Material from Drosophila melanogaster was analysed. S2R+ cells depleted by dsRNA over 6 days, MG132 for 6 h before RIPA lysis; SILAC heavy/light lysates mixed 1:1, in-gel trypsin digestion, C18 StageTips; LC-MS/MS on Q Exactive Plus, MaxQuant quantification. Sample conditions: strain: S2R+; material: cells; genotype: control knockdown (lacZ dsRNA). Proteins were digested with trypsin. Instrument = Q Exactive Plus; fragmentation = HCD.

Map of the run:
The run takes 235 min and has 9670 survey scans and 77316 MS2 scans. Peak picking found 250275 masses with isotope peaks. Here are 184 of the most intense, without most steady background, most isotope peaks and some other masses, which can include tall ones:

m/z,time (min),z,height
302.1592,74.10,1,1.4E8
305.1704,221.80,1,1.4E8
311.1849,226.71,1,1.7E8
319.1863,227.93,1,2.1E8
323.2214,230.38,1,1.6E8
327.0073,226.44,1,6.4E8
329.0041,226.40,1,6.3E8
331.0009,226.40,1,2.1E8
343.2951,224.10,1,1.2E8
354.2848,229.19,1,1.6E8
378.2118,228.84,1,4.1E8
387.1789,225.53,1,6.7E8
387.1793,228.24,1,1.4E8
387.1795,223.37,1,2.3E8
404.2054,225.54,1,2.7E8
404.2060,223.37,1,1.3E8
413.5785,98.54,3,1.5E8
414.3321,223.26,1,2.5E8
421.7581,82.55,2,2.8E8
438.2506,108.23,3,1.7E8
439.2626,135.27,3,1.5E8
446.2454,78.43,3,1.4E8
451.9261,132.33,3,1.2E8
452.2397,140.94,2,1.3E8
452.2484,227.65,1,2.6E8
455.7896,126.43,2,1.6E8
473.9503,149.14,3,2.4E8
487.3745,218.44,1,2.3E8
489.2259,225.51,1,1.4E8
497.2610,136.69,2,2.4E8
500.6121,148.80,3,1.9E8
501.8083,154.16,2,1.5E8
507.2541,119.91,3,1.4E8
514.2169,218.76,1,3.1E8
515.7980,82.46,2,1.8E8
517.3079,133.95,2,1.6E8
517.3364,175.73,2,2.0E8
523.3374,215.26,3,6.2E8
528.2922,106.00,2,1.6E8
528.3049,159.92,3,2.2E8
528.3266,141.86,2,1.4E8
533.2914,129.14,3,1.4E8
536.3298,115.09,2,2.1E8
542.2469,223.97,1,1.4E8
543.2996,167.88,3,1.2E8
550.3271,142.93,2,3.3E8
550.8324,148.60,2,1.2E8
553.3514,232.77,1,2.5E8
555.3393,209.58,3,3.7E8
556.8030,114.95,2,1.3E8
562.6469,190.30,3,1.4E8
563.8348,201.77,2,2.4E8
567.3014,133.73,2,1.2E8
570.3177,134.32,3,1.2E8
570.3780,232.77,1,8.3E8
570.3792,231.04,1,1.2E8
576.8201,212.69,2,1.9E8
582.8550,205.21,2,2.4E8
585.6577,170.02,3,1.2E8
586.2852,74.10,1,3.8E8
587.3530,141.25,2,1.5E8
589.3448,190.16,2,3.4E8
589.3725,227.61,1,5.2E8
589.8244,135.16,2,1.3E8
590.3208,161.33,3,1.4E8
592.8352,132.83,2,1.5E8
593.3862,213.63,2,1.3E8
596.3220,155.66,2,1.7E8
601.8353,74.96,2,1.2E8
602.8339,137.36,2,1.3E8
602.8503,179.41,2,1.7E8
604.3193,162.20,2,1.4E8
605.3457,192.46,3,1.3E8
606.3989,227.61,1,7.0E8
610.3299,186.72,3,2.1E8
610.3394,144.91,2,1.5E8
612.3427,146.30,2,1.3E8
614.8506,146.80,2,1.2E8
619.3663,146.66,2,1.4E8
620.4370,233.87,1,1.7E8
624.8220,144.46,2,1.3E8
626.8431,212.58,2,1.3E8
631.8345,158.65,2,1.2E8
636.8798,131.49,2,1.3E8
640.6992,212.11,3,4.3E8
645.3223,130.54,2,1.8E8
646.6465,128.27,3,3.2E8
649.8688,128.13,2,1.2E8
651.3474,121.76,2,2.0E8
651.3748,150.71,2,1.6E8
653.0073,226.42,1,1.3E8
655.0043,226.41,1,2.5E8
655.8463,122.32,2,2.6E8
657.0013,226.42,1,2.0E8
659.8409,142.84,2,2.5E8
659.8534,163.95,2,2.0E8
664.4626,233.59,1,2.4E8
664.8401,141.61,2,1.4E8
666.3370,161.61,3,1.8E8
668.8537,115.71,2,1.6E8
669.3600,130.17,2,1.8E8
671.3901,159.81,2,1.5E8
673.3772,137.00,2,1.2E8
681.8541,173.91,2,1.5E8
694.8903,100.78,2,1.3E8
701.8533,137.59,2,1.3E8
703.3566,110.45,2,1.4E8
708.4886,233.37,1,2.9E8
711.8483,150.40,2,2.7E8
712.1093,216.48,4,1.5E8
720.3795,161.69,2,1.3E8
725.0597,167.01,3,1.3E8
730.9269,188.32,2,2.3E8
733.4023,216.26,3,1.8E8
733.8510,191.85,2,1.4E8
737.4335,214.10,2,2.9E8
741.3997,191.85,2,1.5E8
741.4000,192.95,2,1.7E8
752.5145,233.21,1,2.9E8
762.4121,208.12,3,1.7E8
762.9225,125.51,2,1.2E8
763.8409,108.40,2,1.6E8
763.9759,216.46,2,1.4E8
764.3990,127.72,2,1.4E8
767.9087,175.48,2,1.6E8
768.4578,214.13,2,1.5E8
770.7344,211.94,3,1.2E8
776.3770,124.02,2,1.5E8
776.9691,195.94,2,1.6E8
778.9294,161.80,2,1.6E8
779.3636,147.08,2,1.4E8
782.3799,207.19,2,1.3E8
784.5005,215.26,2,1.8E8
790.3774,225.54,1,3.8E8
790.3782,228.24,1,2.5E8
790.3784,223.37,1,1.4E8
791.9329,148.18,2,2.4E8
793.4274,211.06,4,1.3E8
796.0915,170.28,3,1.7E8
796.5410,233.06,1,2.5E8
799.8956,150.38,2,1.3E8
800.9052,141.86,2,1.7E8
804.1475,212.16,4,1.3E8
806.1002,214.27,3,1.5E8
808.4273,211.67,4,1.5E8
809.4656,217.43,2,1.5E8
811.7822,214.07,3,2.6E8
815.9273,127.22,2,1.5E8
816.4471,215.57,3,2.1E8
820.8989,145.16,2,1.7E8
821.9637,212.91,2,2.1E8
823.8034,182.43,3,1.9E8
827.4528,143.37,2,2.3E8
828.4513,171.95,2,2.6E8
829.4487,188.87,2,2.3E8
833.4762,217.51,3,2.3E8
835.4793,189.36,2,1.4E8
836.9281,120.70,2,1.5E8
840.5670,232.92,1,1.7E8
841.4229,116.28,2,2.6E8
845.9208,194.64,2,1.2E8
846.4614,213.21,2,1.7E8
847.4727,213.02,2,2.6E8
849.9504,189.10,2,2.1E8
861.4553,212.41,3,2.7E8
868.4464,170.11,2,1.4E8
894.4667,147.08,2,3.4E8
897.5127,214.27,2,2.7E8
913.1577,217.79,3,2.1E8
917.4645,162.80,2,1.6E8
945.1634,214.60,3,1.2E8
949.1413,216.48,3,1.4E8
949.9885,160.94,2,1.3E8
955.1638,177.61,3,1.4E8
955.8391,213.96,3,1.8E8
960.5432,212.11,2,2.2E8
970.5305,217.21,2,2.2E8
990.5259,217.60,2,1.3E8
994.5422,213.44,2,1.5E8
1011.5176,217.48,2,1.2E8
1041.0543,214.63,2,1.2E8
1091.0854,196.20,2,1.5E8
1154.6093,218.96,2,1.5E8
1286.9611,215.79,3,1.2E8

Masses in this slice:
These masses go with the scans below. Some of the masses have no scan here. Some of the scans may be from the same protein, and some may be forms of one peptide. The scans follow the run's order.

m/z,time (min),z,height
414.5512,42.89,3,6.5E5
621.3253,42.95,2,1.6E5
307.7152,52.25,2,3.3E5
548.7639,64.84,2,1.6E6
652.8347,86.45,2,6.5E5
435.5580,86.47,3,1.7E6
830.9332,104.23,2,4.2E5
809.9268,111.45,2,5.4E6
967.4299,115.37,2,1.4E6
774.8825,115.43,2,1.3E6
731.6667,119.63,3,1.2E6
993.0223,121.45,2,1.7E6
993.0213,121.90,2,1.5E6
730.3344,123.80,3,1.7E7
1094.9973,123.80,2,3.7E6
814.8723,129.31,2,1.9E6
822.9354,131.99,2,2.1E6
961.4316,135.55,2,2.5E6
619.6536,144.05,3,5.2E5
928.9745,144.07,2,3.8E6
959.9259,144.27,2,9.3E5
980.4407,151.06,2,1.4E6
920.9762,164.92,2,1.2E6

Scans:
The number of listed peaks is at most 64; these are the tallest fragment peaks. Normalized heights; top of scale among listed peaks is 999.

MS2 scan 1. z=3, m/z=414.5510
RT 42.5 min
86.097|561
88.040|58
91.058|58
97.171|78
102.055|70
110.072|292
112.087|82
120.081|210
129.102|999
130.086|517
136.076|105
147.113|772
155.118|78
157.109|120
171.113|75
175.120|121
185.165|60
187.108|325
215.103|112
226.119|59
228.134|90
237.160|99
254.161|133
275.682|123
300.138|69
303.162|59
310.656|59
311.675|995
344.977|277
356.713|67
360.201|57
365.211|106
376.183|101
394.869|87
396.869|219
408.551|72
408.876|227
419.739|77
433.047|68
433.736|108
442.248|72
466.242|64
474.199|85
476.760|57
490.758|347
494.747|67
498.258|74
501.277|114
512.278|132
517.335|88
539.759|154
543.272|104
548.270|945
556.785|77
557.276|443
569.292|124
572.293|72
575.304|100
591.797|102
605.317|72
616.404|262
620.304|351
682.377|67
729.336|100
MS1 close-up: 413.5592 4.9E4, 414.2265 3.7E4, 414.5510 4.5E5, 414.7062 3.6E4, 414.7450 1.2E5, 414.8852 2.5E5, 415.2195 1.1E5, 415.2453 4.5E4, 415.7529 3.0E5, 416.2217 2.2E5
Rank 1: RPPRDPFNDK
Confidence: confident, 99%
Fragment annotation: 129.102 -> y1-H2O, 311.675 -> b5(2+), 548.270 -> b9(2+), 147.113 -> y1, 130.086 -> y1-NH3, 620.304 -> y5, 490.758 -> b8(2+), 408.876 -> parent-NH3(3+), 120.081 -> imm F, 539.759 -> b9-NH3(2+), 254.161 -> b2, 433.736 -> b7(2+), 543.272 -> y9(2+), 376.183 -> y3, 474.199 -> internal-DPFN, 112.087 -> imm R-NH3, 605.317 -> b5-NH3, 408.551 -> parent-H2O(3+), 494.747 -> y8(2+), 466.242 -> internal-PPRD, 310.656 -> y5(2+), 303.162 -> b5-NH3(2+), 88.040 -> imm D, 360.201 -> b6(2+)

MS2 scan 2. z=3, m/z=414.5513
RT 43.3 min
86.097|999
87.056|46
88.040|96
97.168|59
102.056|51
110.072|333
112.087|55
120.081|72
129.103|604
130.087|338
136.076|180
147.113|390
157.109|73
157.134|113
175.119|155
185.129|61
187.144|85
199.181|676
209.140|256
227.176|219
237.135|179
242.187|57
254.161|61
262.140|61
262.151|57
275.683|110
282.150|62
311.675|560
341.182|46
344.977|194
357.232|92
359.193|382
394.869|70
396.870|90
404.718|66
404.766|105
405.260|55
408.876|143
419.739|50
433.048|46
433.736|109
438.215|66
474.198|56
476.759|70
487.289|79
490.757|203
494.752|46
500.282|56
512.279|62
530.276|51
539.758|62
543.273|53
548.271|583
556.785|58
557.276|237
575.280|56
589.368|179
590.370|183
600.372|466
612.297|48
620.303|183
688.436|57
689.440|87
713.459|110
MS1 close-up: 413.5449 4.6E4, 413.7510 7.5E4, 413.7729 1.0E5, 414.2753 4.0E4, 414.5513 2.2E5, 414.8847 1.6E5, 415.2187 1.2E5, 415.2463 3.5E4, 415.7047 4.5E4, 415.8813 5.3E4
Same precursor as scan 1. Recurring here: scan 1's b2, b5(2+), b7(2+), b8(2+), b9(2+), y1, y5 and y9(2+).
Rank 1: RPPRDPFNDK
Confidence: confident, 99%
Fragment annotation: 129.103 -> y1-H2O, 548.271 -> b9(2+), 311.675 -> b5(2+), 147.113 -> y1, 130.087 -> y1-NH3, 490.757 -> b8(2+), 620.303 -> y5, 237.135 -> b2-NH3, 408.876 -> parent-NH3(3+), 433.736 -> b7(2+), 88.040 -> imm D, 120.081 -> imm F, 539.758 -> b9-NH3(2+), 254.161 -> b2, 262.140 -> y2, 474.198 -> internal-DPFN, 112.087 -> imm R-NH3, 543.273 -> y9(2+), 87.056 -> imm N

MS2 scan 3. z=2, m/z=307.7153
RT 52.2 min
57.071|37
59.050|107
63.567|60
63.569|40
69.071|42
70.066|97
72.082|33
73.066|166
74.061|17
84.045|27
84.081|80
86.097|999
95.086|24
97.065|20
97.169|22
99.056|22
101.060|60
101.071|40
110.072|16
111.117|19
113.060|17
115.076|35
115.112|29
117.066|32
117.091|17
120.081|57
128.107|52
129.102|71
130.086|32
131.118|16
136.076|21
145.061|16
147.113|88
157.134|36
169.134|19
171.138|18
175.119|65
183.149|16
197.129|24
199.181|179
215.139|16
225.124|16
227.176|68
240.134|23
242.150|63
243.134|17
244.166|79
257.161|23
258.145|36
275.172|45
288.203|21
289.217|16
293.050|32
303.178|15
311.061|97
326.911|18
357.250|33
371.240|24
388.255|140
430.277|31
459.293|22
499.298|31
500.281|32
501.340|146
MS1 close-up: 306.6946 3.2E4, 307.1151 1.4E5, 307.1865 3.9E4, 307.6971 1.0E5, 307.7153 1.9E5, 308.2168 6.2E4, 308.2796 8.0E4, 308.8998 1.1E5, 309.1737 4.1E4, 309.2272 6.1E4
Rank 1: not identified

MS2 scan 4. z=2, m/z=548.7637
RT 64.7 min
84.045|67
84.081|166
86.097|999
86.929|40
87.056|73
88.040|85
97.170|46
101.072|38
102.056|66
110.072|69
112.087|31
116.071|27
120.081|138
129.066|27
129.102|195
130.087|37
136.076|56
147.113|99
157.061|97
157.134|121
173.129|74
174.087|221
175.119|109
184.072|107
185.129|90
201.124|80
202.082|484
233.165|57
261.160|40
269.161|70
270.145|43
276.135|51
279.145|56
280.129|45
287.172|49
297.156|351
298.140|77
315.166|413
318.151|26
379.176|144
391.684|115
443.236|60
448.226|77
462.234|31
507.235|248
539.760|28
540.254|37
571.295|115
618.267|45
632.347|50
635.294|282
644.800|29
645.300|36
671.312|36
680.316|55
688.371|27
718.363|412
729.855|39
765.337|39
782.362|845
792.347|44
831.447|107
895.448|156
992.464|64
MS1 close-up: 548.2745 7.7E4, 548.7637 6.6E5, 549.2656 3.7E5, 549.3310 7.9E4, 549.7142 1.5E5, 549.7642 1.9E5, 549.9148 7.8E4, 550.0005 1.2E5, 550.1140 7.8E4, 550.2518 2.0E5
Rank 1: NSIFQQGM(ox)R
Confidence: confident, 99%
Fragment annotation: 86.097 -> imm L/I, 782.362 -> y6, 202.082 -> b2, 315.166 -> b3, 718.363 -> y6-CH4SO, 297.156 -> b3-H2O, 635.294 -> y5, 507.235 -> y4, 174.087 -> a2, 895.448 -> y7, 379.176 -> y3, 120.081 -> imm F, 391.684 -> y6(2+), 571.295 -> y5-CH4SO, 175.119 -> y1, 831.447 -> y7-CH4SO, 184.072 -> b2-H2O, 201.124 -> internal-SI, 448.226 -> y7(2+), 298.140 -> b3-NH3, 173.129 -> internal-SI-CO, 87.056 -> a1, 84.045 -> imm Q-NH3, 443.236 -> y4-CH4SO, 233.165 -> internal-IF-CO, 276.135 -> internal-FQ, 287.172 -> a3, 618.267 -> y5-NH3, 261.160 -> internal-IF, 765.337 -> y6-NH3, 101.072 -> imm Q, 540.254 -> parent-NH3(2+), 462.234 -> b4, 112.087 -> imm R-NH3, 539.760 -> parent-H2O(2+), 318.151 -> y5(2+)

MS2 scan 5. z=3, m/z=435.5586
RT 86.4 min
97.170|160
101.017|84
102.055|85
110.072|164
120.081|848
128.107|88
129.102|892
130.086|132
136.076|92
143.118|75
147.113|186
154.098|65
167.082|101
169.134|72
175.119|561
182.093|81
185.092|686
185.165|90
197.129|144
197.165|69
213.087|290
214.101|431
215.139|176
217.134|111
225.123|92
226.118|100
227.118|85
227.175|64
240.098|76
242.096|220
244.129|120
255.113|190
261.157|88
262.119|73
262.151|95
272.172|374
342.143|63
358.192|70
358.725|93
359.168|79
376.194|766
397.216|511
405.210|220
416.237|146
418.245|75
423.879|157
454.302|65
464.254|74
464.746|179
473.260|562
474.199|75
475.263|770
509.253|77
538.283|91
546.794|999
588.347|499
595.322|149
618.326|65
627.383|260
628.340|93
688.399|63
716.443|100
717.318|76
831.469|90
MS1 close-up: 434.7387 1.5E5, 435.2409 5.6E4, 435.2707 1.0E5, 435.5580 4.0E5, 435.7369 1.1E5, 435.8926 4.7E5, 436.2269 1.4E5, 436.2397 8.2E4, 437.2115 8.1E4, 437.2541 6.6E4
Rank 1: DPFNDKLVNSR
Confidence: confident, 99%
Fragment annotation: 546.794 -> y9(2+), 120.081 -> imm F, 475.263 -> y4, 376.194 -> y3, 185.092 -> a2, 473.260 -> y8(2+), 175.119 -> y1, 397.216 -> y10(3+), 588.347 -> y5, 213.087 -> b2, 464.746 -> y8-NH3(2+), 595.322 -> y10(2+), 416.237 -> y7(2+), 244.129 -> internal-DK, 716.443 -> y6, 262.151 -> y2, 358.725 -> y6(2+), 538.283 -> y9-NH3(2+), 831.469 -> y7, 359.168 -> b6(2+), 717.318 -> b6, 474.199 -> b4, 464.254 -> y8-H2O(2+), 262.119 -> internal-FN, 342.143 -> b3-H2O

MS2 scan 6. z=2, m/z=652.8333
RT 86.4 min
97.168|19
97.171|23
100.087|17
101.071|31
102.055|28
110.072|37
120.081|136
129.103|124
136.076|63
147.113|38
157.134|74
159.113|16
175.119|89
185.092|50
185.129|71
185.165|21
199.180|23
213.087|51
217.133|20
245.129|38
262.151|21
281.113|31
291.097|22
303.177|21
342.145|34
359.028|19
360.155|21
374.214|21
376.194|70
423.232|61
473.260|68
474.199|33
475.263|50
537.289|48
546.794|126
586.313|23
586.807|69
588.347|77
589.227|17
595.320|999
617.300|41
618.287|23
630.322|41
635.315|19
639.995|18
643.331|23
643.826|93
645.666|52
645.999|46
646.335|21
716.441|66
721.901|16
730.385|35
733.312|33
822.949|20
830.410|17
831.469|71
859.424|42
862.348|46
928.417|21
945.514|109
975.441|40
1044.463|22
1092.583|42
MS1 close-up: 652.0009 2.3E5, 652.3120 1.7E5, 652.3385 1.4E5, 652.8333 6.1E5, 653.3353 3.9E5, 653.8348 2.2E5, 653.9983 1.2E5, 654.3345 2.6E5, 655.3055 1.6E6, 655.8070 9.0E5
Same neutral mass as scan 5, in a different charge state and at about the same time. The peaks in common include that scan's y3, y4, y5, y6, y7, y8(2+), y9(2+) and y10(2+).
Rank 1: DPFNDKLVNSR
Confidence: confident, 99%
Fragment annotation: 595.320 -> y10(2+), 120.081 -> imm F, 546.794 -> y9(2+), 945.514 -> y8, 643.826 -> parent-H2O(2+), 175.119 -> y1, 588.347 -> y5, 831.469 -> y7, 376.194 -> y3, 586.807 -> y10-NH3(2+), 473.260 -> y8(2+), 716.441 -> y6, 213.087 -> b2, 475.263 -> y4, 185.092 -> a2, 1092.583 -> y9, 245.129 -> internal-PF, 342.145 -> b3-H2O, 474.199 -> b4, 586.313 -> y10-H2O(2+), 360.155 -> b3, 262.151 -> y2, 217.133 -> internal-PF-CO, 830.410 -> b7, 589.227 -> b5

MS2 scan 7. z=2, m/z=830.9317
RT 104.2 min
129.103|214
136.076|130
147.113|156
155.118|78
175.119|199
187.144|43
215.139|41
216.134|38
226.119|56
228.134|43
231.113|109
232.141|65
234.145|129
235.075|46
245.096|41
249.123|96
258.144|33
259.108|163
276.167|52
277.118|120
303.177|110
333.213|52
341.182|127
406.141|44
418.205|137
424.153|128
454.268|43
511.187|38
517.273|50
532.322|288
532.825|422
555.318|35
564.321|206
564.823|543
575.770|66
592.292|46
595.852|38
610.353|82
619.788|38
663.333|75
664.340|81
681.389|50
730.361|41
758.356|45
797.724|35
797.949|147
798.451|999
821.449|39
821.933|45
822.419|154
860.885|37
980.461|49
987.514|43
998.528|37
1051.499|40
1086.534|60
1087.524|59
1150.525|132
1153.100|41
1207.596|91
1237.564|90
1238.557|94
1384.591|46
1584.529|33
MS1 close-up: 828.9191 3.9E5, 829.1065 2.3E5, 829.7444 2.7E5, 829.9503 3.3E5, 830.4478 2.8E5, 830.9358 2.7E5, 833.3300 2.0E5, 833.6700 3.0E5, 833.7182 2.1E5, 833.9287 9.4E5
Rank 1: (+26)-KADIGVAM(ox)GIAGSDVSK
Confidence: likely, 65%
Fragment annotation: 129.103 -> y1-H2O, 147.113 -> y1, 822.419 -> parent-NH3(2+), 234.145 -> y2, 341.182 -> b3, 1207.596 -> y13, 610.353 -> b6, 155.118 -> b1, 663.333 -> y7, 333.213 -> y3, 681.389 -> b7, 980.461 -> y10, 592.292 -> y6, 821.933 -> parent-H2O(2+), 454.268 -> b4, 987.514 -> y11-CH4SO, 1051.499 -> y11, 821.449 -> b9-CH4SO, 216.134 -> y2-H2O, 998.528 -> b10

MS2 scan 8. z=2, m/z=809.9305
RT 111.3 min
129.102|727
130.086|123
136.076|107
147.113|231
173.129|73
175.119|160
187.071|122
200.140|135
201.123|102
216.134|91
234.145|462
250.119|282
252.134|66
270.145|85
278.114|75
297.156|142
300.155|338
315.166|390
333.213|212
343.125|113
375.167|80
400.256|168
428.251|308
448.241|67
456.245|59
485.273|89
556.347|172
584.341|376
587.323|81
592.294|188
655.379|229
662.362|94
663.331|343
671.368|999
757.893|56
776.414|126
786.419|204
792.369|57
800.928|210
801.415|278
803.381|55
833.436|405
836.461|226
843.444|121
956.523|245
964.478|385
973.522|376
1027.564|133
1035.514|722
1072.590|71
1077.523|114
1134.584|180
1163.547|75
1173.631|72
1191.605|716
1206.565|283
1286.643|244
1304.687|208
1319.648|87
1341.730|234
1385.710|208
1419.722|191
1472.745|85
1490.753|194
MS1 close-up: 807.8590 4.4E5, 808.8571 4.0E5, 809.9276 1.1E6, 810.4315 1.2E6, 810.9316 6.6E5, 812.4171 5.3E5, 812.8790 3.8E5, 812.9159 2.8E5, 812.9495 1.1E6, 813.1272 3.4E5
Rank 1: KADIGVAMGIAGSDVSK
Confidence: confident, 99%
Fragment annotation: 129.102 -> y1-H2O, 1035.514 -> y11, 1191.605 -> y13, 234.145 -> y2, 833.436 -> y9, 315.166 -> b3, 964.478 -> y10, 584.341 -> b6, 663.331 -> y7, 300.155 -> internal-ADI, 428.251 -> b4, 801.415 -> parent-NH3(2+), 956.523 -> b10, 1286.643 -> b14, 147.113 -> y1, 655.379 -> b7, 333.213 -> y3, 800.928 -> parent-H2O(2+), 1304.687 -> y14, 1385.710 -> b15, 786.419 -> b8, 1490.753 -> y16, 1419.722 -> y15, 592.294 -> y6, 1134.584 -> y12, 556.347 -> a6, 400.256 -> a4, 297.156 -> b3-H2O, 200.140 -> b2, 1027.564 -> b11, 776.414 -> y8, 130.086 -> y1-NH3, 187.071 -> internal-AD, 843.444 -> b9, 216.134 -> y2-H2O, 485.273 -> b5, 1472.745 -> b16, 448.241 -> y4

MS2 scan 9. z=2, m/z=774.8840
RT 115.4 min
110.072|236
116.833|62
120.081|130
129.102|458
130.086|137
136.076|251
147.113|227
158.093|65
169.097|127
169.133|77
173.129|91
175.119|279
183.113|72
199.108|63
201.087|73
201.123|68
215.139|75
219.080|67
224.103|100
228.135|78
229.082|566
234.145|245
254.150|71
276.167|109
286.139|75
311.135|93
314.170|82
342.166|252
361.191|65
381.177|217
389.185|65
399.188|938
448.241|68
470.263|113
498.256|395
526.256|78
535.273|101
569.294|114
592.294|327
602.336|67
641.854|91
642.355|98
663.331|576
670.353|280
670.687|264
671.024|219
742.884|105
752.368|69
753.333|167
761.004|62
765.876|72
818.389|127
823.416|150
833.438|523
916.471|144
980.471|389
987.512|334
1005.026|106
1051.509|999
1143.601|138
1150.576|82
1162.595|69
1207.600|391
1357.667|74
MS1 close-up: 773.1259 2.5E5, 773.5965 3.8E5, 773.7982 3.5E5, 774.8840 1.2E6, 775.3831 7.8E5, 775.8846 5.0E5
Relative to scan 8, this peptide measures about 70.09 Da lighter. The peaks in common include that scan's y1, y2, y4, y6, y7 and y9.
Rank 1: (ac)-ADIGVAM(ox)GIAGSDVSK
Confidence: probable, 85%
Fragment annotation: 1051.509 -> y11, 399.188 -> b4, 663.331 -> y7, 229.082 -> b2, 833.438 -> y9, 129.102 -> y1-H2O, 498.256 -> b5, 1207.600 -> y13, 980.471 -> y10, 987.512 -> y11-CH4SO, 592.294 -> y6, 342.166 -> b3, 234.145 -> y2, 147.113 -> y1, 381.177 -> b4-H2O, 916.471 -> y10-CH4SO, 1143.601 -> y13-CH4SO, 130.086 -> y1-NH3, 569.294 -> b6, 470.263 -> a5, 742.884 -> parent-CH4SO(2+), 535.273 -> y5, 1150.576 -> y12, 314.170 -> a3, 228.135 -> internal-GVA, 526.256 -> y11(2+), 286.139 -> internal-DIG, 201.087 -> a2, 765.876 -> parent-H2O(2+), 448.241 -> y4, 219.080 -> internal-AM(ox), 389.185 -> internal-AM(ox)GI

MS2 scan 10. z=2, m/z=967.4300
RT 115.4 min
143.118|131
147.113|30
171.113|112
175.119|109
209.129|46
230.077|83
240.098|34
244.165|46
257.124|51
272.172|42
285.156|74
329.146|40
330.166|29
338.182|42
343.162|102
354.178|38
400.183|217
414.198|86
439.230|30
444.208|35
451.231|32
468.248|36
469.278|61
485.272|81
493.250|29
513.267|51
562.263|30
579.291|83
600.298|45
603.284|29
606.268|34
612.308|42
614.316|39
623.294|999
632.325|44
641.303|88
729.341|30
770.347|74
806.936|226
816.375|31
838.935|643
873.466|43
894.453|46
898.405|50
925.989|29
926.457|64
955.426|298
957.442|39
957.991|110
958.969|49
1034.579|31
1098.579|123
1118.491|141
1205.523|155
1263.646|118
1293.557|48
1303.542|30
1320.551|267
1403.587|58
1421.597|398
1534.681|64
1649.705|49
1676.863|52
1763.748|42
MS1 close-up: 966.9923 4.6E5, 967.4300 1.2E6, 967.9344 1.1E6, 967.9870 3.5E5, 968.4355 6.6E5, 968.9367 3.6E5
Rank 1: AVNDLTDSYGQEW(ox)TYR
Confidence: probable, 90%
Fragment annotation: 623.294 -> y4-H2O, 1421.597 -> y11, 955.426 -> y7, 1320.551 -> y10, 400.183 -> b4, 1205.523 -> y9, 1118.491 -> y8, 143.118 -> a2, 171.113 -> b2, 175.119 -> y1, 343.162 -> internal-NDL, 641.303 -> y4, 230.077 -> internal-ND, 485.272 -> a5, 770.347 -> y5, 285.156 -> b3, 1534.681 -> y12, 1403.587 -> y11-H2O, 513.267 -> b5, 898.405 -> y6, 1649.705 -> y13, 1293.557 -> b12, 338.182 -> y2, 1763.748 -> y14, 329.146 -> internal-VND, 614.316 -> b6, 444.208 -> internal-NDLT, 816.375 -> b8, 439.230 -> y3, 729.341 -> b7, 330.166 -> internal-DLT

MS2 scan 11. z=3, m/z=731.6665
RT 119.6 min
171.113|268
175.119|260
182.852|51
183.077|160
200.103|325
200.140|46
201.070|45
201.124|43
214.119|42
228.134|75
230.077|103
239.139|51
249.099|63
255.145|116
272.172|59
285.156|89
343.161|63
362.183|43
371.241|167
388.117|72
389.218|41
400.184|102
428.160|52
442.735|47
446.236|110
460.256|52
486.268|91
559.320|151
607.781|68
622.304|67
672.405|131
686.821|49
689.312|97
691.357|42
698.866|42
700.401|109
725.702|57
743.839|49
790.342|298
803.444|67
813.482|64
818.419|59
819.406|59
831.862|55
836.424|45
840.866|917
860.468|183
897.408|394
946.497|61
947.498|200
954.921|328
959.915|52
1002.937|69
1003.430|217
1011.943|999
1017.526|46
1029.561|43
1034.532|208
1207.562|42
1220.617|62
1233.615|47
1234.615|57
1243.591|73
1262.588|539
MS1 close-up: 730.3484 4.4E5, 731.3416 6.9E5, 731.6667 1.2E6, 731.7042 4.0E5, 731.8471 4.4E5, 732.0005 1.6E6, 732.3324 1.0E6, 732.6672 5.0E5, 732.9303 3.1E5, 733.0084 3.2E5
Rank 1: AVNDLTDSYGQEW(kyn)TYRDR
Confidence: unlikely, 35%
Fragment annotation: 1011.943 -> y16(2+), 840.866 -> y13(2+), 897.408 -> y14(2+), 954.921 -> y15(2+), 790.342 -> y12(2+), 171.113 -> b2, 175.119 -> y1, 1003.430 -> y16-NH3(2+), 230.077 -> internal-ND, 400.184 -> b4, 689.312 -> y10(2+), 285.156 -> b3, 1002.937 -> y16-H2O(2+), 607.781 -> y9(2+), 343.161 -> internal-NDL, 831.862 -> y13-H2O(2+), 214.119 -> internal-VN

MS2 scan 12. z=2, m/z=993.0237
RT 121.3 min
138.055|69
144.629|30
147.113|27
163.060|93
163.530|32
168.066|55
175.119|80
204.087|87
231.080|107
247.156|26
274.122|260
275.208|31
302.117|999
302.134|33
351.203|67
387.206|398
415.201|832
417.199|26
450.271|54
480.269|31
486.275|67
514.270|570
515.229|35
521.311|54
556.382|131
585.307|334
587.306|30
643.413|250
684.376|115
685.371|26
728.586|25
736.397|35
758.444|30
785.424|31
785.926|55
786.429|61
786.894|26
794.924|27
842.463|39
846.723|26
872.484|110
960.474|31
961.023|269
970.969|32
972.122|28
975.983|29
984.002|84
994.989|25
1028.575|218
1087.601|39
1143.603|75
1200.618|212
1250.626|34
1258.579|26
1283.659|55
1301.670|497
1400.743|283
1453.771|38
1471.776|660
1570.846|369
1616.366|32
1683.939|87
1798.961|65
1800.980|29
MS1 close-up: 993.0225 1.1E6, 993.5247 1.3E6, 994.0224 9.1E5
Rank 1: (+26)-M(ox)GAIVAVTGDGVNDSPALKK
Confidence: probable, 90%
Fragment annotation: 302.117 -> b3, 415.201 -> b4, 1471.776 -> y15, 514.270 -> b5, 1301.670 -> y13, 387.206 -> a4, 1570.846 -> y16, 585.307 -> b6, 1400.743 -> y14, 961.023 -> parent-CH4SO(2+), 274.122 -> a3, 643.413 -> y6, 1028.575 -> y10, 1200.618 -> y12, 556.382 -> y5, 684.376 -> b7, 872.484 -> y8, 231.080 -> b2, 1683.939 -> y17, 1143.603 -> y11, 486.275 -> a5, 351.203 -> b4-CH4SO, 786.429 -> y16(2+) 13C, 785.926 -> y16(2+), 1283.659 -> y13-H2O, 521.311 -> b6-CH4SO, 450.271 -> b5-CH4SO, 842.463 -> y17(2+), 1453.771 -> y15-H2O, 736.397 -> y15(2+), 785.424 -> b8, 275.208 -> y2, 758.444 -> y7, 147.113 -> y1

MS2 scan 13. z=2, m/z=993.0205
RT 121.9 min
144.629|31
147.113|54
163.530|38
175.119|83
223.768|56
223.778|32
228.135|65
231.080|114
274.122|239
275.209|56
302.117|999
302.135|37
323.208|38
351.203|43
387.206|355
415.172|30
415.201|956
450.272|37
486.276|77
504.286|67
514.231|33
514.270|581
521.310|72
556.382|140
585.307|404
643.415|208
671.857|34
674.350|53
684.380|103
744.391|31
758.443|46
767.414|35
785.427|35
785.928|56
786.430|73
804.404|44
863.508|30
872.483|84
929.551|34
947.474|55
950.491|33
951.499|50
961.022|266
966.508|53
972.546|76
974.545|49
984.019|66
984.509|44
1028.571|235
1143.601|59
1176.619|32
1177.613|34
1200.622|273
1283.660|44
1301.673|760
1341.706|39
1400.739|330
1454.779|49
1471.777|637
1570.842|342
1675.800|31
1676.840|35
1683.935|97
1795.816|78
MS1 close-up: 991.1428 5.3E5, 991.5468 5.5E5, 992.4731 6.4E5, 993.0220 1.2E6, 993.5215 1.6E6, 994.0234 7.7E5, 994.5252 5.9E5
Same precursor as scan 12. A modification may sit on another residue here, which would move the fragments between the two sites. The peaks in common include that scan's y11, y12, y13, y14, y15, y16, y16(2+) and y17.
Rank 1: (ac)-MGAIVAVTGDGVNDSPALKK
Confidence: probable, 90%
Fragment annotation: 302.117 -> b3, 415.201 -> b4, 1301.673 -> y13, 1471.777 -> y15, 514.270 -> b5, 585.307 -> b6, 387.206 -> a4, 1570.842 -> y16, 1400.739 -> y14, 1200.622 -> y12, 274.122 -> a3, 1028.571 -> y10, 643.415 -> y6, 556.382 -> y5, 231.080 -> b2, 684.380 -> b7, 1683.935 -> y17, 872.483 -> y8, 486.276 -> a5, 786.430 -> y16(2+) 13C, 984.019 -> parent-H2O(2+), 1143.601 -> y11, 785.928 -> y16(2+), 275.209 -> y2, 147.113 -> y1, 758.443 -> y7, 984.509 -> parent-NH3(2+), 1283.660 -> y13-H2O, 785.427 -> b8, 767.414 -> b8-H2O

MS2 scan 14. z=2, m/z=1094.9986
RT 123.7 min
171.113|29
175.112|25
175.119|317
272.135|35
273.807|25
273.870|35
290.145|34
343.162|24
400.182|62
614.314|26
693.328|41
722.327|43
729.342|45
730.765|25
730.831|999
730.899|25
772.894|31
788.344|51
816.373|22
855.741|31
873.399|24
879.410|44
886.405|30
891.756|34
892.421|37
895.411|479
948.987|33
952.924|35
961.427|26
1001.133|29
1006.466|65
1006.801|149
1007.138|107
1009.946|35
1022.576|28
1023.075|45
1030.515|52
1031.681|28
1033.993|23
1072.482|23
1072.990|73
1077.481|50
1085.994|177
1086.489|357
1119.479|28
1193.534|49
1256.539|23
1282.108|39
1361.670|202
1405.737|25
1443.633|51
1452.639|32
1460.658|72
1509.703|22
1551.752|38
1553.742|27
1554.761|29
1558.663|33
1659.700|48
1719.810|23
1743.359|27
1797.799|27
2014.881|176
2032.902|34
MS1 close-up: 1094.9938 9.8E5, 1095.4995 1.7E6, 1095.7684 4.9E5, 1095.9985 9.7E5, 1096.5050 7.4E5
Relative to scan 10, this peptide measures about 255.14 Da heavier. Recurring here: that scan's b2, b4, b6, b7, b8 and y1. Moved by the same mass: that scan's y9 to 1460.658 (y11 here).
Rank 1: AVNDLTDSYGQEWTYRDR
Confidence: probable, 90%
Fragment annotation: 730.831 -> y11(2+), 895.411 -> y14(2+), 1086.489 -> parent-NH3(2+), 175.119 -> y1, 1085.994 -> parent-H2O(2+), 2014.881 -> b17, 1460.658 -> y11, 400.182 -> b4, 1443.633 -> y11-NH3, 788.344 -> y12(2+), 1193.534 -> y9-NH3, 1659.700 -> y13-NH3, 729.342 -> b7, 879.410 -> y6-NH3, 693.328 -> y5-NH3, 1009.946 -> y16(2+), 272.135 -> y2-H2O, 952.924 -> y15(2+), 290.145 -> y2, 1558.663 -> y12-NH3, 886.405 -> y14-H2O(2+), 171.113 -> b2, 961.427 -> b9-H2O, 614.314 -> b6, 343.162 -> internal-NDL, 816.373 -> b8

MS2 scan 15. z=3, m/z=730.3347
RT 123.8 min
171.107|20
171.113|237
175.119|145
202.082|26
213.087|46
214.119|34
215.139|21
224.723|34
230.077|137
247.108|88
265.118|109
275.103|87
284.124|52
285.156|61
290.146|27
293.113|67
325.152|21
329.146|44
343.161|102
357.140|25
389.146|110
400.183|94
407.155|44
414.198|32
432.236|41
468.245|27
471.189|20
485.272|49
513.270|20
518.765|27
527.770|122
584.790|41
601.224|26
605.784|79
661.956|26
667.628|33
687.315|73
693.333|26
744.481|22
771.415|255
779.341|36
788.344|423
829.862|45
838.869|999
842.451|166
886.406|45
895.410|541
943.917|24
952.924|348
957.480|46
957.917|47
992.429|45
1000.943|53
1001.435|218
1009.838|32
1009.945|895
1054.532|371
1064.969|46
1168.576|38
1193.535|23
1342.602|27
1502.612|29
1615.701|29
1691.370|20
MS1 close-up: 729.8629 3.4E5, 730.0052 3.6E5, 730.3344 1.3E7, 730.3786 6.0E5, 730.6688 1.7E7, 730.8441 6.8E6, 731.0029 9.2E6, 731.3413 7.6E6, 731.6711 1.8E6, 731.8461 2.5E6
Same neutral mass as scan 14, at another charge and at about the same time. Shared peaks include scan 14's b2, b4, y1, y2, y12(2+), y14(2+), y15(2+) and y16(2+).
Rank 1: AVNDLTDSYGQEWTYRDR
Confidence: confident, 99%
Fragment annotation: 838.869 -> y13(2+), 1009.945 -> y16(2+), 895.410 -> y14(2+), 788.344 -> y12(2+), 952.924 -> y15(2+), 171.113 -> b2, 1001.435 -> y16-NH3(2+), 175.119 -> y1, 230.077 -> internal-ND, 265.118 -> internal-TY, 343.161 -> internal-NDL, 400.183 -> b4, 247.108 -> internal-TY-H2O, 605.784 -> y9(2+), 687.315 -> y10(2+), 285.156 -> b3, 1000.943 -> y16-H2O(2+), 485.272 -> a5, 886.406 -> y14-H2O(2+), 829.862 -> y13-H2O(2+), 329.146 -> internal-VND, 779.341 -> y12-H2O(2+), 214.119 -> internal-VN, 290.146 -> y2, 202.082 -> internal-ND-CO, 693.333 -> y5-NH3, 943.917 -> y15-H2O(2+), 1193.535 -> y9-NH3, 215.139 -> internal-LT, 513.270 -> b5

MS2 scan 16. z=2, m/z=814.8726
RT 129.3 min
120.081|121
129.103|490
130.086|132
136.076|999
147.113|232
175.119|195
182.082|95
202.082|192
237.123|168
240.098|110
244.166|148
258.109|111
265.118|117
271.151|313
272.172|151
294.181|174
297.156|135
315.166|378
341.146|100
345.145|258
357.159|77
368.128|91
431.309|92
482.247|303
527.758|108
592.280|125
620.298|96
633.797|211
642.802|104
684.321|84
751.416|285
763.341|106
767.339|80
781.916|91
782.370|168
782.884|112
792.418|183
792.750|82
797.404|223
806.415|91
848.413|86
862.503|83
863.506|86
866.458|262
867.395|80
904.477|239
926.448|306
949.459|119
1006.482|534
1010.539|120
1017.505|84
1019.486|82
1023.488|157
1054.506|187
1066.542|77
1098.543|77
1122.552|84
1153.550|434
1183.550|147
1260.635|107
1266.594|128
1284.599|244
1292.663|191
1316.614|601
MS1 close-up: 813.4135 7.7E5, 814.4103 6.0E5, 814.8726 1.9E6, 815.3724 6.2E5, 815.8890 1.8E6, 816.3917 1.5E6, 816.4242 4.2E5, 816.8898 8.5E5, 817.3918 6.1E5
Rank 1: RNPGGW(ox)LEQETYY
Confidence: probable, 85%
Fragment annotation: 136.076 -> imm Y, 271.151 -> b2, 926.448 -> b8, 482.247 -> b5, 345.145 -> y2, 1284.599 -> b11, 797.404 -> b7, 633.797 -> b11-H2O(2+), 1054.506 -> b9, 1183.550 -> b10, 1266.594 -> b11-H2O, 592.280 -> b10(2+), 527.758 -> b9(2+), 642.802 -> b11(2+), 182.082 -> y1, 684.321 -> b6

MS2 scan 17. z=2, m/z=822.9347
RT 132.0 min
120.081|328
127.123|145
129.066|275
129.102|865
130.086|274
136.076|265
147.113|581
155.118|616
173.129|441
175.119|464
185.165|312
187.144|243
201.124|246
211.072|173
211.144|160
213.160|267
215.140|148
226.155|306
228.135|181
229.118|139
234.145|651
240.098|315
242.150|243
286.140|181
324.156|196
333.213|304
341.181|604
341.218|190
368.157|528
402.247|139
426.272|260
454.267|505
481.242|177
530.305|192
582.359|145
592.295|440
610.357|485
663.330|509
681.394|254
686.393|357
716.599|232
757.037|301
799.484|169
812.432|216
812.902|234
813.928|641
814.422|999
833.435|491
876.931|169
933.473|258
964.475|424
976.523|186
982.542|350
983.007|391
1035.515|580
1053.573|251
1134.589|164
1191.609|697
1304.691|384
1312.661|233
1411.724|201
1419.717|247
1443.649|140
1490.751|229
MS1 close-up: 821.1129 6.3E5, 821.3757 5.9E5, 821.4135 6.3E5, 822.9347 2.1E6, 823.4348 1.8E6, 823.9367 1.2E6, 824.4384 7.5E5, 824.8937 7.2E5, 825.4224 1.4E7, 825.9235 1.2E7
Against scan 8, this peptide measures about 26.01 Da heavier. Shared peaks include scan 8's y9, y10, y11, y12, y13, y14, y15 and y16. Shifted by that mass: scan 8's b2 to 226.155, b3 to 341.181, b4 to 454.267, b6 to 610.357, b7 to 681.394.
Rank 1: (+26)-KADIGVAMGIAGSDVSK
Confidence: probable, 90%
Fragment annotation: 814.422 -> parent-NH3(2+), 129.102 -> y1-H2O, 1191.609 -> y13, 234.145 -> y2, 813.928 -> parent-H2O(2+), 155.118 -> b1, 341.181 -> b3, 147.113 -> y1, 1035.515 -> y11, 663.330 -> y7, 454.267 -> b4, 833.435 -> y9, 610.357 -> b6, 592.295 -> y6, 964.475 -> y10, 1304.691 -> y14, 982.542 -> b10, 226.155 -> b2, 333.213 -> y3, 129.066 -> internal-AG, 130.086 -> y1-NH3, 426.272 -> a4, 681.394 -> b7, 1053.573 -> b11, 1419.717 -> y15, 201.124 -> internal-DI-CO, 242.150 -> internal-GIA, 1312.661 -> b14, 1490.751 -> y16, 812.432 -> b8, 1411.724 -> b15, 324.156 -> b3-NH3, 341.218 -> internal-IGVA, 228.135 -> internal-GVA, 286.140 -> internal-DIG, 1134.589 -> y12, 127.123 -> a1, 582.359 -> a6, 229.118 -> internal-DI

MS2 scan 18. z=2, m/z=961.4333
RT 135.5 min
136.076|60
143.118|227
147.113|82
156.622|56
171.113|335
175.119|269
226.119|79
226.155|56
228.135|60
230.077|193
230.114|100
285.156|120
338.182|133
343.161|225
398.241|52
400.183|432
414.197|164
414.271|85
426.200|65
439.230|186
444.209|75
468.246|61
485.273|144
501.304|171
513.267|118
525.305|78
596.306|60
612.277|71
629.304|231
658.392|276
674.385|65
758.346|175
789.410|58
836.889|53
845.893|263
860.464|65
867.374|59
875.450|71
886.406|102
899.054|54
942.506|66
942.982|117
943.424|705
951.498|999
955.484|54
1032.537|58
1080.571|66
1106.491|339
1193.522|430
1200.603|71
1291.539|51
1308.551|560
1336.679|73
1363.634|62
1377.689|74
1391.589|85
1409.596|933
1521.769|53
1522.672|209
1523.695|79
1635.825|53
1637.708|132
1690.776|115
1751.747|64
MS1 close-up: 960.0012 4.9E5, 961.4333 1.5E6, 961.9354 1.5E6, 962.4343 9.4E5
Compared with scan 10, this peptide measures about 11.99 Da lighter. Shared peaks include scan 10's b2, b3, b4, b5, y1, y2 and y3. Shifted by that mass: that scan's y4 to 629.304, y5 to 758.346, y6 to 886.406, y7 to 943.424, y8 to 1106.491.
Rank 1: AVNDLTDSYGQEW(kyn)TYR
Confidence: probable, 90%
Fragment annotation: 1409.596 -> y11, 943.424 -> y7, 1308.551 -> y10, 400.183 -> b4, 1193.522 -> y9, 1106.491 -> y8, 171.113 -> b2, 175.119 -> y1, 629.304 -> y4, 143.118 -> a2, 343.161 -> internal-NDL, 1522.672 -> y12, 230.077 -> internal-ND, 439.230 -> y3, 758.346 -> y5, 485.273 -> a5, 338.182 -> y2, 1637.708 -> y13, 285.156 -> b3, 513.267 -> b5, 886.406 -> y6, 1391.589 -> y11-H2O, 444.209 -> internal-NDLT, 612.277 -> y4-NH3, 1751.747 -> y14, 136.076 -> imm Y, 596.306 -> b6-H2O, 867.374 -> y14-H2O(2+)

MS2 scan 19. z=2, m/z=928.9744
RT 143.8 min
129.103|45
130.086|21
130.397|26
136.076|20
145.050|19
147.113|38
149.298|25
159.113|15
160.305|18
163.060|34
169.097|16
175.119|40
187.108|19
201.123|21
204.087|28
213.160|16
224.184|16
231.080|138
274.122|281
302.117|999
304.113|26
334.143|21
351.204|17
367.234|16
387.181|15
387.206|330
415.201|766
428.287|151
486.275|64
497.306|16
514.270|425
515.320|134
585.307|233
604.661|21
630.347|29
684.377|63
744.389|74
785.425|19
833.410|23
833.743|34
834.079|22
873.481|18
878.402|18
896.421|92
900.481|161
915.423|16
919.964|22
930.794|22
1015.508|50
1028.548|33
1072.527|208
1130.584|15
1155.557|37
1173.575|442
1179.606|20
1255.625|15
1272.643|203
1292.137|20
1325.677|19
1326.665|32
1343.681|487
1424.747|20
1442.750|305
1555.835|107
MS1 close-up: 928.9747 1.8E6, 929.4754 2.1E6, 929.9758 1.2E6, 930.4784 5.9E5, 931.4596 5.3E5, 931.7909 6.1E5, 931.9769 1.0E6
Relative to scan 13, the neutral mass is about 128.09 Da lighter. The peaks in common include that scan's b2, b3, b4, b5, b6, b7, b8 and y1. Shifted by that mass: that scan's y5 to 428.287 (y4 here), y6 to 515.320 (y5 here), y7 to 630.347 (y6 here), y8 to 744.389 (y7 here), y10 to 900.481 (y9 here).
Rank 1: (ac)-MGAIVAVTGDGVNDSPALK
Confidence: probable, 90%
Fragment annotation: 302.117 -> b3, 415.201 -> b4, 1343.681 -> y14, 1173.575 -> y12, 514.270 -> b5, 387.206 -> a4, 1442.750 -> y15, 274.122 -> a3, 585.307 -> b6, 1072.527 -> y11, 1272.643 -> y13, 900.481 -> y9, 428.287 -> y4, 231.080 -> b2, 515.320 -> y5, 1555.835 -> y16, 744.389 -> y7, 486.275 -> a5, 684.377 -> b7, 1015.508 -> y10, 129.103 -> y1-H2O, 147.113 -> y1, 1155.557 -> y12-H2O, 1326.665 -> y14-NH3, 630.347 -> y6, 919.964 -> parent-H2O(2+), 130.086 -> y1-NH3, 201.123 -> internal-VT, 1424.747 -> y15-H2O, 1325.677 -> y14-H2O, 785.425 -> b8, 169.097 -> internal-PA, 213.160 -> internal-IV, 497.306 -> y5-H2O, 1255.625 -> y13-NH3

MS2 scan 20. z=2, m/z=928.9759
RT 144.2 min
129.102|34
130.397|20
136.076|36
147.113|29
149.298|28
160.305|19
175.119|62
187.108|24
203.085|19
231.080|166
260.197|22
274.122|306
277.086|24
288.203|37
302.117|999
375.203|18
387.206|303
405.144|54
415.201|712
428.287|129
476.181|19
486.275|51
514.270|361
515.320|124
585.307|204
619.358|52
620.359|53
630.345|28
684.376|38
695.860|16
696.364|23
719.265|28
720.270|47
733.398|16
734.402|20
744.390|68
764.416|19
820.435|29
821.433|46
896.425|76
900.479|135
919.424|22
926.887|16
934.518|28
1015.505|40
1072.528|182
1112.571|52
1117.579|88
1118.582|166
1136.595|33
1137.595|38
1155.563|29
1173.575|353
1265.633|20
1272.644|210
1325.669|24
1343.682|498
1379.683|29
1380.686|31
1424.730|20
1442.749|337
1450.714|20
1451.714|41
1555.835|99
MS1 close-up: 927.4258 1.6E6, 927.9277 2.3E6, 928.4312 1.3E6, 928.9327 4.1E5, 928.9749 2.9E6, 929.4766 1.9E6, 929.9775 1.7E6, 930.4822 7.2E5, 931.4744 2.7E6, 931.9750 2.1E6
Compared with scan 12, this peptide measures about 128.10 Da lighter. Shared peaks include that scan's b2, b3, b4, b5, b6, b7 and y1. Moved by the same mass: that scan's y5 to 428.287 (y4 here), y6 to 515.320 (y5 here), y7 to 630.345 (y6 here), y8 to 744.390 (y7 here), y10 to 900.479 (y9 here).
Rank 1: (+26)-M(ox)GAIVAVTGDGVNDSPALK
Confidence: probable, 90%
Fragment annotation: 302.117 -> b3, 415.201 -> b4, 1343.682 -> y14, 514.270 -> b5, 1173.575 -> y12, 1442.749 -> y15, 274.122 -> a3, 387.206 -> a4, 1272.644 -> y13, 585.307 -> b6, 1072.528 -> y11, 231.080 -> b2, 900.479 -> y9, 428.287 -> y4, 515.320 -> y5, 1555.835 -> y16, 744.390 -> y7, 486.275 -> a5, 1015.505 -> y10, 684.376 -> b7, 129.102 -> y1-H2O, 147.113 -> y1, 1155.563 -> y12-H2O, 630.345 -> y6, 1325.669 -> y14-H2O, 260.197 -> y2, 1424.730 -> y15-H2O, 203.085 -> a2

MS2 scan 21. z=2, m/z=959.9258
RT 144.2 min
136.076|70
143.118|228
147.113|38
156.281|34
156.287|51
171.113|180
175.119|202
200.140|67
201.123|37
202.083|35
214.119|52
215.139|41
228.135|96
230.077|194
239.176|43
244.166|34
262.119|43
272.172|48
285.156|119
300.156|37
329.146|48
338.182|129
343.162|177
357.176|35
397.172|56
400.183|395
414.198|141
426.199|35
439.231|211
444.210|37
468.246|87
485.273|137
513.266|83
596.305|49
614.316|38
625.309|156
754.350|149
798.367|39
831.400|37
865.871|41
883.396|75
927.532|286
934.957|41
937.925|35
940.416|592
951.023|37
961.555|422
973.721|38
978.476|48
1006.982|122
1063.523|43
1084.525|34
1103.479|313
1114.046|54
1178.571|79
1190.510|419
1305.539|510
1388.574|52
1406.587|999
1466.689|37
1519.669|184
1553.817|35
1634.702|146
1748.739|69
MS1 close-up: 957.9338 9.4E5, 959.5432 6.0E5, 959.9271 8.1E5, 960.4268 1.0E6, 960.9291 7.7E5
Against scan 18, the neutral mass is about 3.02 Da lighter. Shared peaks include scan 18's b2, b3, b4, b5, y1, y2 and y3. Moved by the same mass: scan 18's y6 to 883.396, y7 to 940.416, y8 to 1103.479, y9 to 1190.510, y10 to 1305.539.
Rank 1: AVNDLTDSYGQ(deam)EWTYR
Confidence: confident, 99%
Fragment annotation: 1406.587 -> y11, 940.416 -> y7, 1305.539 -> y10, 1190.510 -> y9, 400.183 -> b4, 1103.479 -> y8, 143.118 -> a2, 439.231 -> y3, 175.119 -> y1, 230.077 -> internal-ND, 1519.669 -> y12, 171.113 -> b2, 343.162 -> internal-NDL, 625.309 -> y4, 754.350 -> y5, 1634.702 -> y13, 485.273 -> a5, 338.182 -> y2, 285.156 -> b3, 513.266 -> b5, 883.396 -> y6, 136.076 -> imm Y, 1748.739 -> y14, 214.119 -> internal-VN, 1388.574 -> y11-H2O, 596.305 -> b6-H2O, 329.146 -> internal-VND, 215.139 -> internal-LT, 865.871 -> y14-H2O(2+), 798.367 -> b8-H2O, 614.316 -> b6, 444.210 -> internal-NDLT, 202.083 -> internal-ND-CO

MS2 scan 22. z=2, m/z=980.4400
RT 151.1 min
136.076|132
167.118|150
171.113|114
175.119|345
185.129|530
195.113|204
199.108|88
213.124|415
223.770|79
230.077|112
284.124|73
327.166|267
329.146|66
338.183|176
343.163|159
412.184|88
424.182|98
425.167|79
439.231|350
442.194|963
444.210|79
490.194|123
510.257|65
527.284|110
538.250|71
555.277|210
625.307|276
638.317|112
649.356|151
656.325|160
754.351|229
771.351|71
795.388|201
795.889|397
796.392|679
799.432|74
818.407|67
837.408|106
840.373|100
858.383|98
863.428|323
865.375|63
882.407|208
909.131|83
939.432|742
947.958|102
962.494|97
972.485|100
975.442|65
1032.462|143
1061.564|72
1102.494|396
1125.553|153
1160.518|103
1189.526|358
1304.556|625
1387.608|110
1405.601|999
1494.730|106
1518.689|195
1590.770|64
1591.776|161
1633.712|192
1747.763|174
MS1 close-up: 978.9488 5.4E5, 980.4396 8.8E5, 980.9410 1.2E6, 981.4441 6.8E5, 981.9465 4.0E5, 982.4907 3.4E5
Relative to scan 10, the neutral mass is about 26.02 Da heavier. Recurring here: that scan's y1, y2 and y3.
Rank 1: (ac)-AVNDLTDSYGQEWTYR
Confidence: possible, 55%
Fragment annotation: 1405.601 -> y11, 442.194 -> b4, 939.432 -> y7, 1304.556 -> y10, 185.129 -> a2, 213.124 -> b2, 1102.494 -> y8, 1189.526 -> y9, 439.231 -> y3, 175.119 -> y1, 625.307 -> y4, 327.166 -> b3, 754.351 -> y5, 555.277 -> b5, 882.407 -> y6, 195.113 -> b2-H2O, 1518.689 -> y12, 1633.712 -> y13, 338.183 -> y2, 1747.763 -> y14, 656.325 -> b6, 343.163 -> internal-NDL, 136.076 -> imm Y, 638.317 -> b6-H2O, 230.077 -> internal-ND, 527.284 -> a5, 840.373 -> b8-H2O, 424.182 -> b4-H2O, 858.383 -> b8, 444.210 -> internal-NDLT, 425.167 -> b4-NH3, 538.250 -> b5-NH3, 771.351 -> b7, 329.146 -> internal-VND, 865.375 -> y6-NH3

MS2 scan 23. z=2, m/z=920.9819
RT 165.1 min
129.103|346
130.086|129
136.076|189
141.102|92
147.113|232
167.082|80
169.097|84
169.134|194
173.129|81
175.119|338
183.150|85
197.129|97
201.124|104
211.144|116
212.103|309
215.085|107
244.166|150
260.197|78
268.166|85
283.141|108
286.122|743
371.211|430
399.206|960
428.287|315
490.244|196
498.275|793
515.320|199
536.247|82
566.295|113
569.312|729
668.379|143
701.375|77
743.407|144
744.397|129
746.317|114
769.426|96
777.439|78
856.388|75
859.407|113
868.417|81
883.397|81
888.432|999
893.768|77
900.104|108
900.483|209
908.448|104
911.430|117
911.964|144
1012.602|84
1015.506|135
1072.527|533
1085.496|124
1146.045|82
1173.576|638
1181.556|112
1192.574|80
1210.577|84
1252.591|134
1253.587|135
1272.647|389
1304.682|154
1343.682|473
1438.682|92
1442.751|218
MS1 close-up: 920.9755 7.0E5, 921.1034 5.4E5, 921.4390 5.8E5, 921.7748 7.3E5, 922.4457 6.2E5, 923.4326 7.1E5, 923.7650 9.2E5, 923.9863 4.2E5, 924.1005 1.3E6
Against scan 20, the neutral mass is about 15.99 Da lighter. The peaks in common include scan 20's y7, y9, y10, y11, y12, y13, y14 and y15. Moved by the same mass: that scan's b2 to 215.085, b3 to 286.122, b4 to 399.206, b5 to 498.275, b6 to 569.312.
Rank 1: (+26)-MGAIVAVTGDGVNDSPALK
Confidence: probable, 90%
Fragment annotation: 399.206 -> b4, 498.275 -> b5, 286.122 -> b3, 569.312 -> b6, 1173.576 -> y12, 1072.527 -> y11, 1343.682 -> y14, 371.211 -> a4, 1272.647 -> y13, 129.103 -> y1-H2O, 428.287 -> y4, 147.113 -> y1, 1442.751 -> y15, 900.483 -> y9, 515.320 -> y5, 668.379 -> b7, 1015.506 -> y10, 130.086 -> y1-NH3, 744.397 -> y7, 215.085 -> b2, 201.124 -> internal-VT, 769.426 -> b8, 141.102 -> internal-PA-CO, 169.097 -> internal-PA, 173.129 -> internal-VT-CO, 260.197 -> y2

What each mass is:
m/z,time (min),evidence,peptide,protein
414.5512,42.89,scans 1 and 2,RPPRDPFNDK,Atpalpha
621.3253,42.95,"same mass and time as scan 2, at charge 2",RPPRDPFNDK,Atpalpha
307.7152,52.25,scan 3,unassigned,-
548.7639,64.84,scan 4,NSIFQQGM(ox)R,Atpalpha
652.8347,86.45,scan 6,DPFNDKLVNSR,Atpalpha
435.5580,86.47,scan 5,DPFNDKLVNSR,Atpalpha
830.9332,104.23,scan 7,(+26)-KADIGVAM(ox)GIAGSDVSK (uncertain),"Atpalpha, if the peptide is right"
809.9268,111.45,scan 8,KADIGVAMGIAGSDVSK,Atpalpha
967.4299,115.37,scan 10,AVNDLTDSYGQEW(ox)TYR,Atpalpha
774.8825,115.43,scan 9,(ac)-ADIGVAM(ox)GIAGSDVSK,Atpalpha
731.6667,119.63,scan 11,AVNDLTDSYGQEW(kyn)TYRDR (only a guess),"Atpalpha, if the peptide is right"
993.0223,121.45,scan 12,(+26)-M(ox)GAIVAVTGDGVNDSPALKK,Atpalpha
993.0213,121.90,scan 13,(ac)-MGAIVAVTGDGVNDSPALKK,Atpalpha
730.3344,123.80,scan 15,AVNDLTDSYGQEWTYRDR,Atpalpha
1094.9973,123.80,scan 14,AVNDLTDSYGQEWTYRDR,Atpalpha
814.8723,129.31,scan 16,RNPGGW(ox)LEQETYY,Atpalpha
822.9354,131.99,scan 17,(+26)-KADIGVAMGIAGSDVSK,Atpalpha
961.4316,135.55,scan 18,AVNDLTDSYGQEW(kyn)TYR,Atpalpha
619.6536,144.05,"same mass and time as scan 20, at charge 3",(+26)-M(ox)GAIVAVTGDGVNDSPALK,Atpalpha
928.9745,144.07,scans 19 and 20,(+26)-M(ox)GAIVAVTGDGVNDSPALK,Atpalpha
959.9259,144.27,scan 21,AVNDLTDSYGQ(deam)EWTYR,Atpalpha
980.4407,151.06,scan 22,(ac)-AVNDLTDSYGQEWTYR (uncertain),"Atpalpha, if the peptide is right"
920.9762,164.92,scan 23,(+26)-MGAIVAVTGDGVNDSPALK,Atpalpha

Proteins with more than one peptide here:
- Scans 1, 2, 4, 5, 6, 8, 9, 10, 12, 13, 14, 15, 16, 17, 18, 19, 20, 21 and 23: 10 peptides of Sodium/potassium-transporting ATPase subunit alpha (Atpalpha, P13607). These scans cover residues 726-761, 852-866, 912-929, 960-968 and 1029-1041 of its 1041 residues. Scans 7, 11 and 22 may belong here too.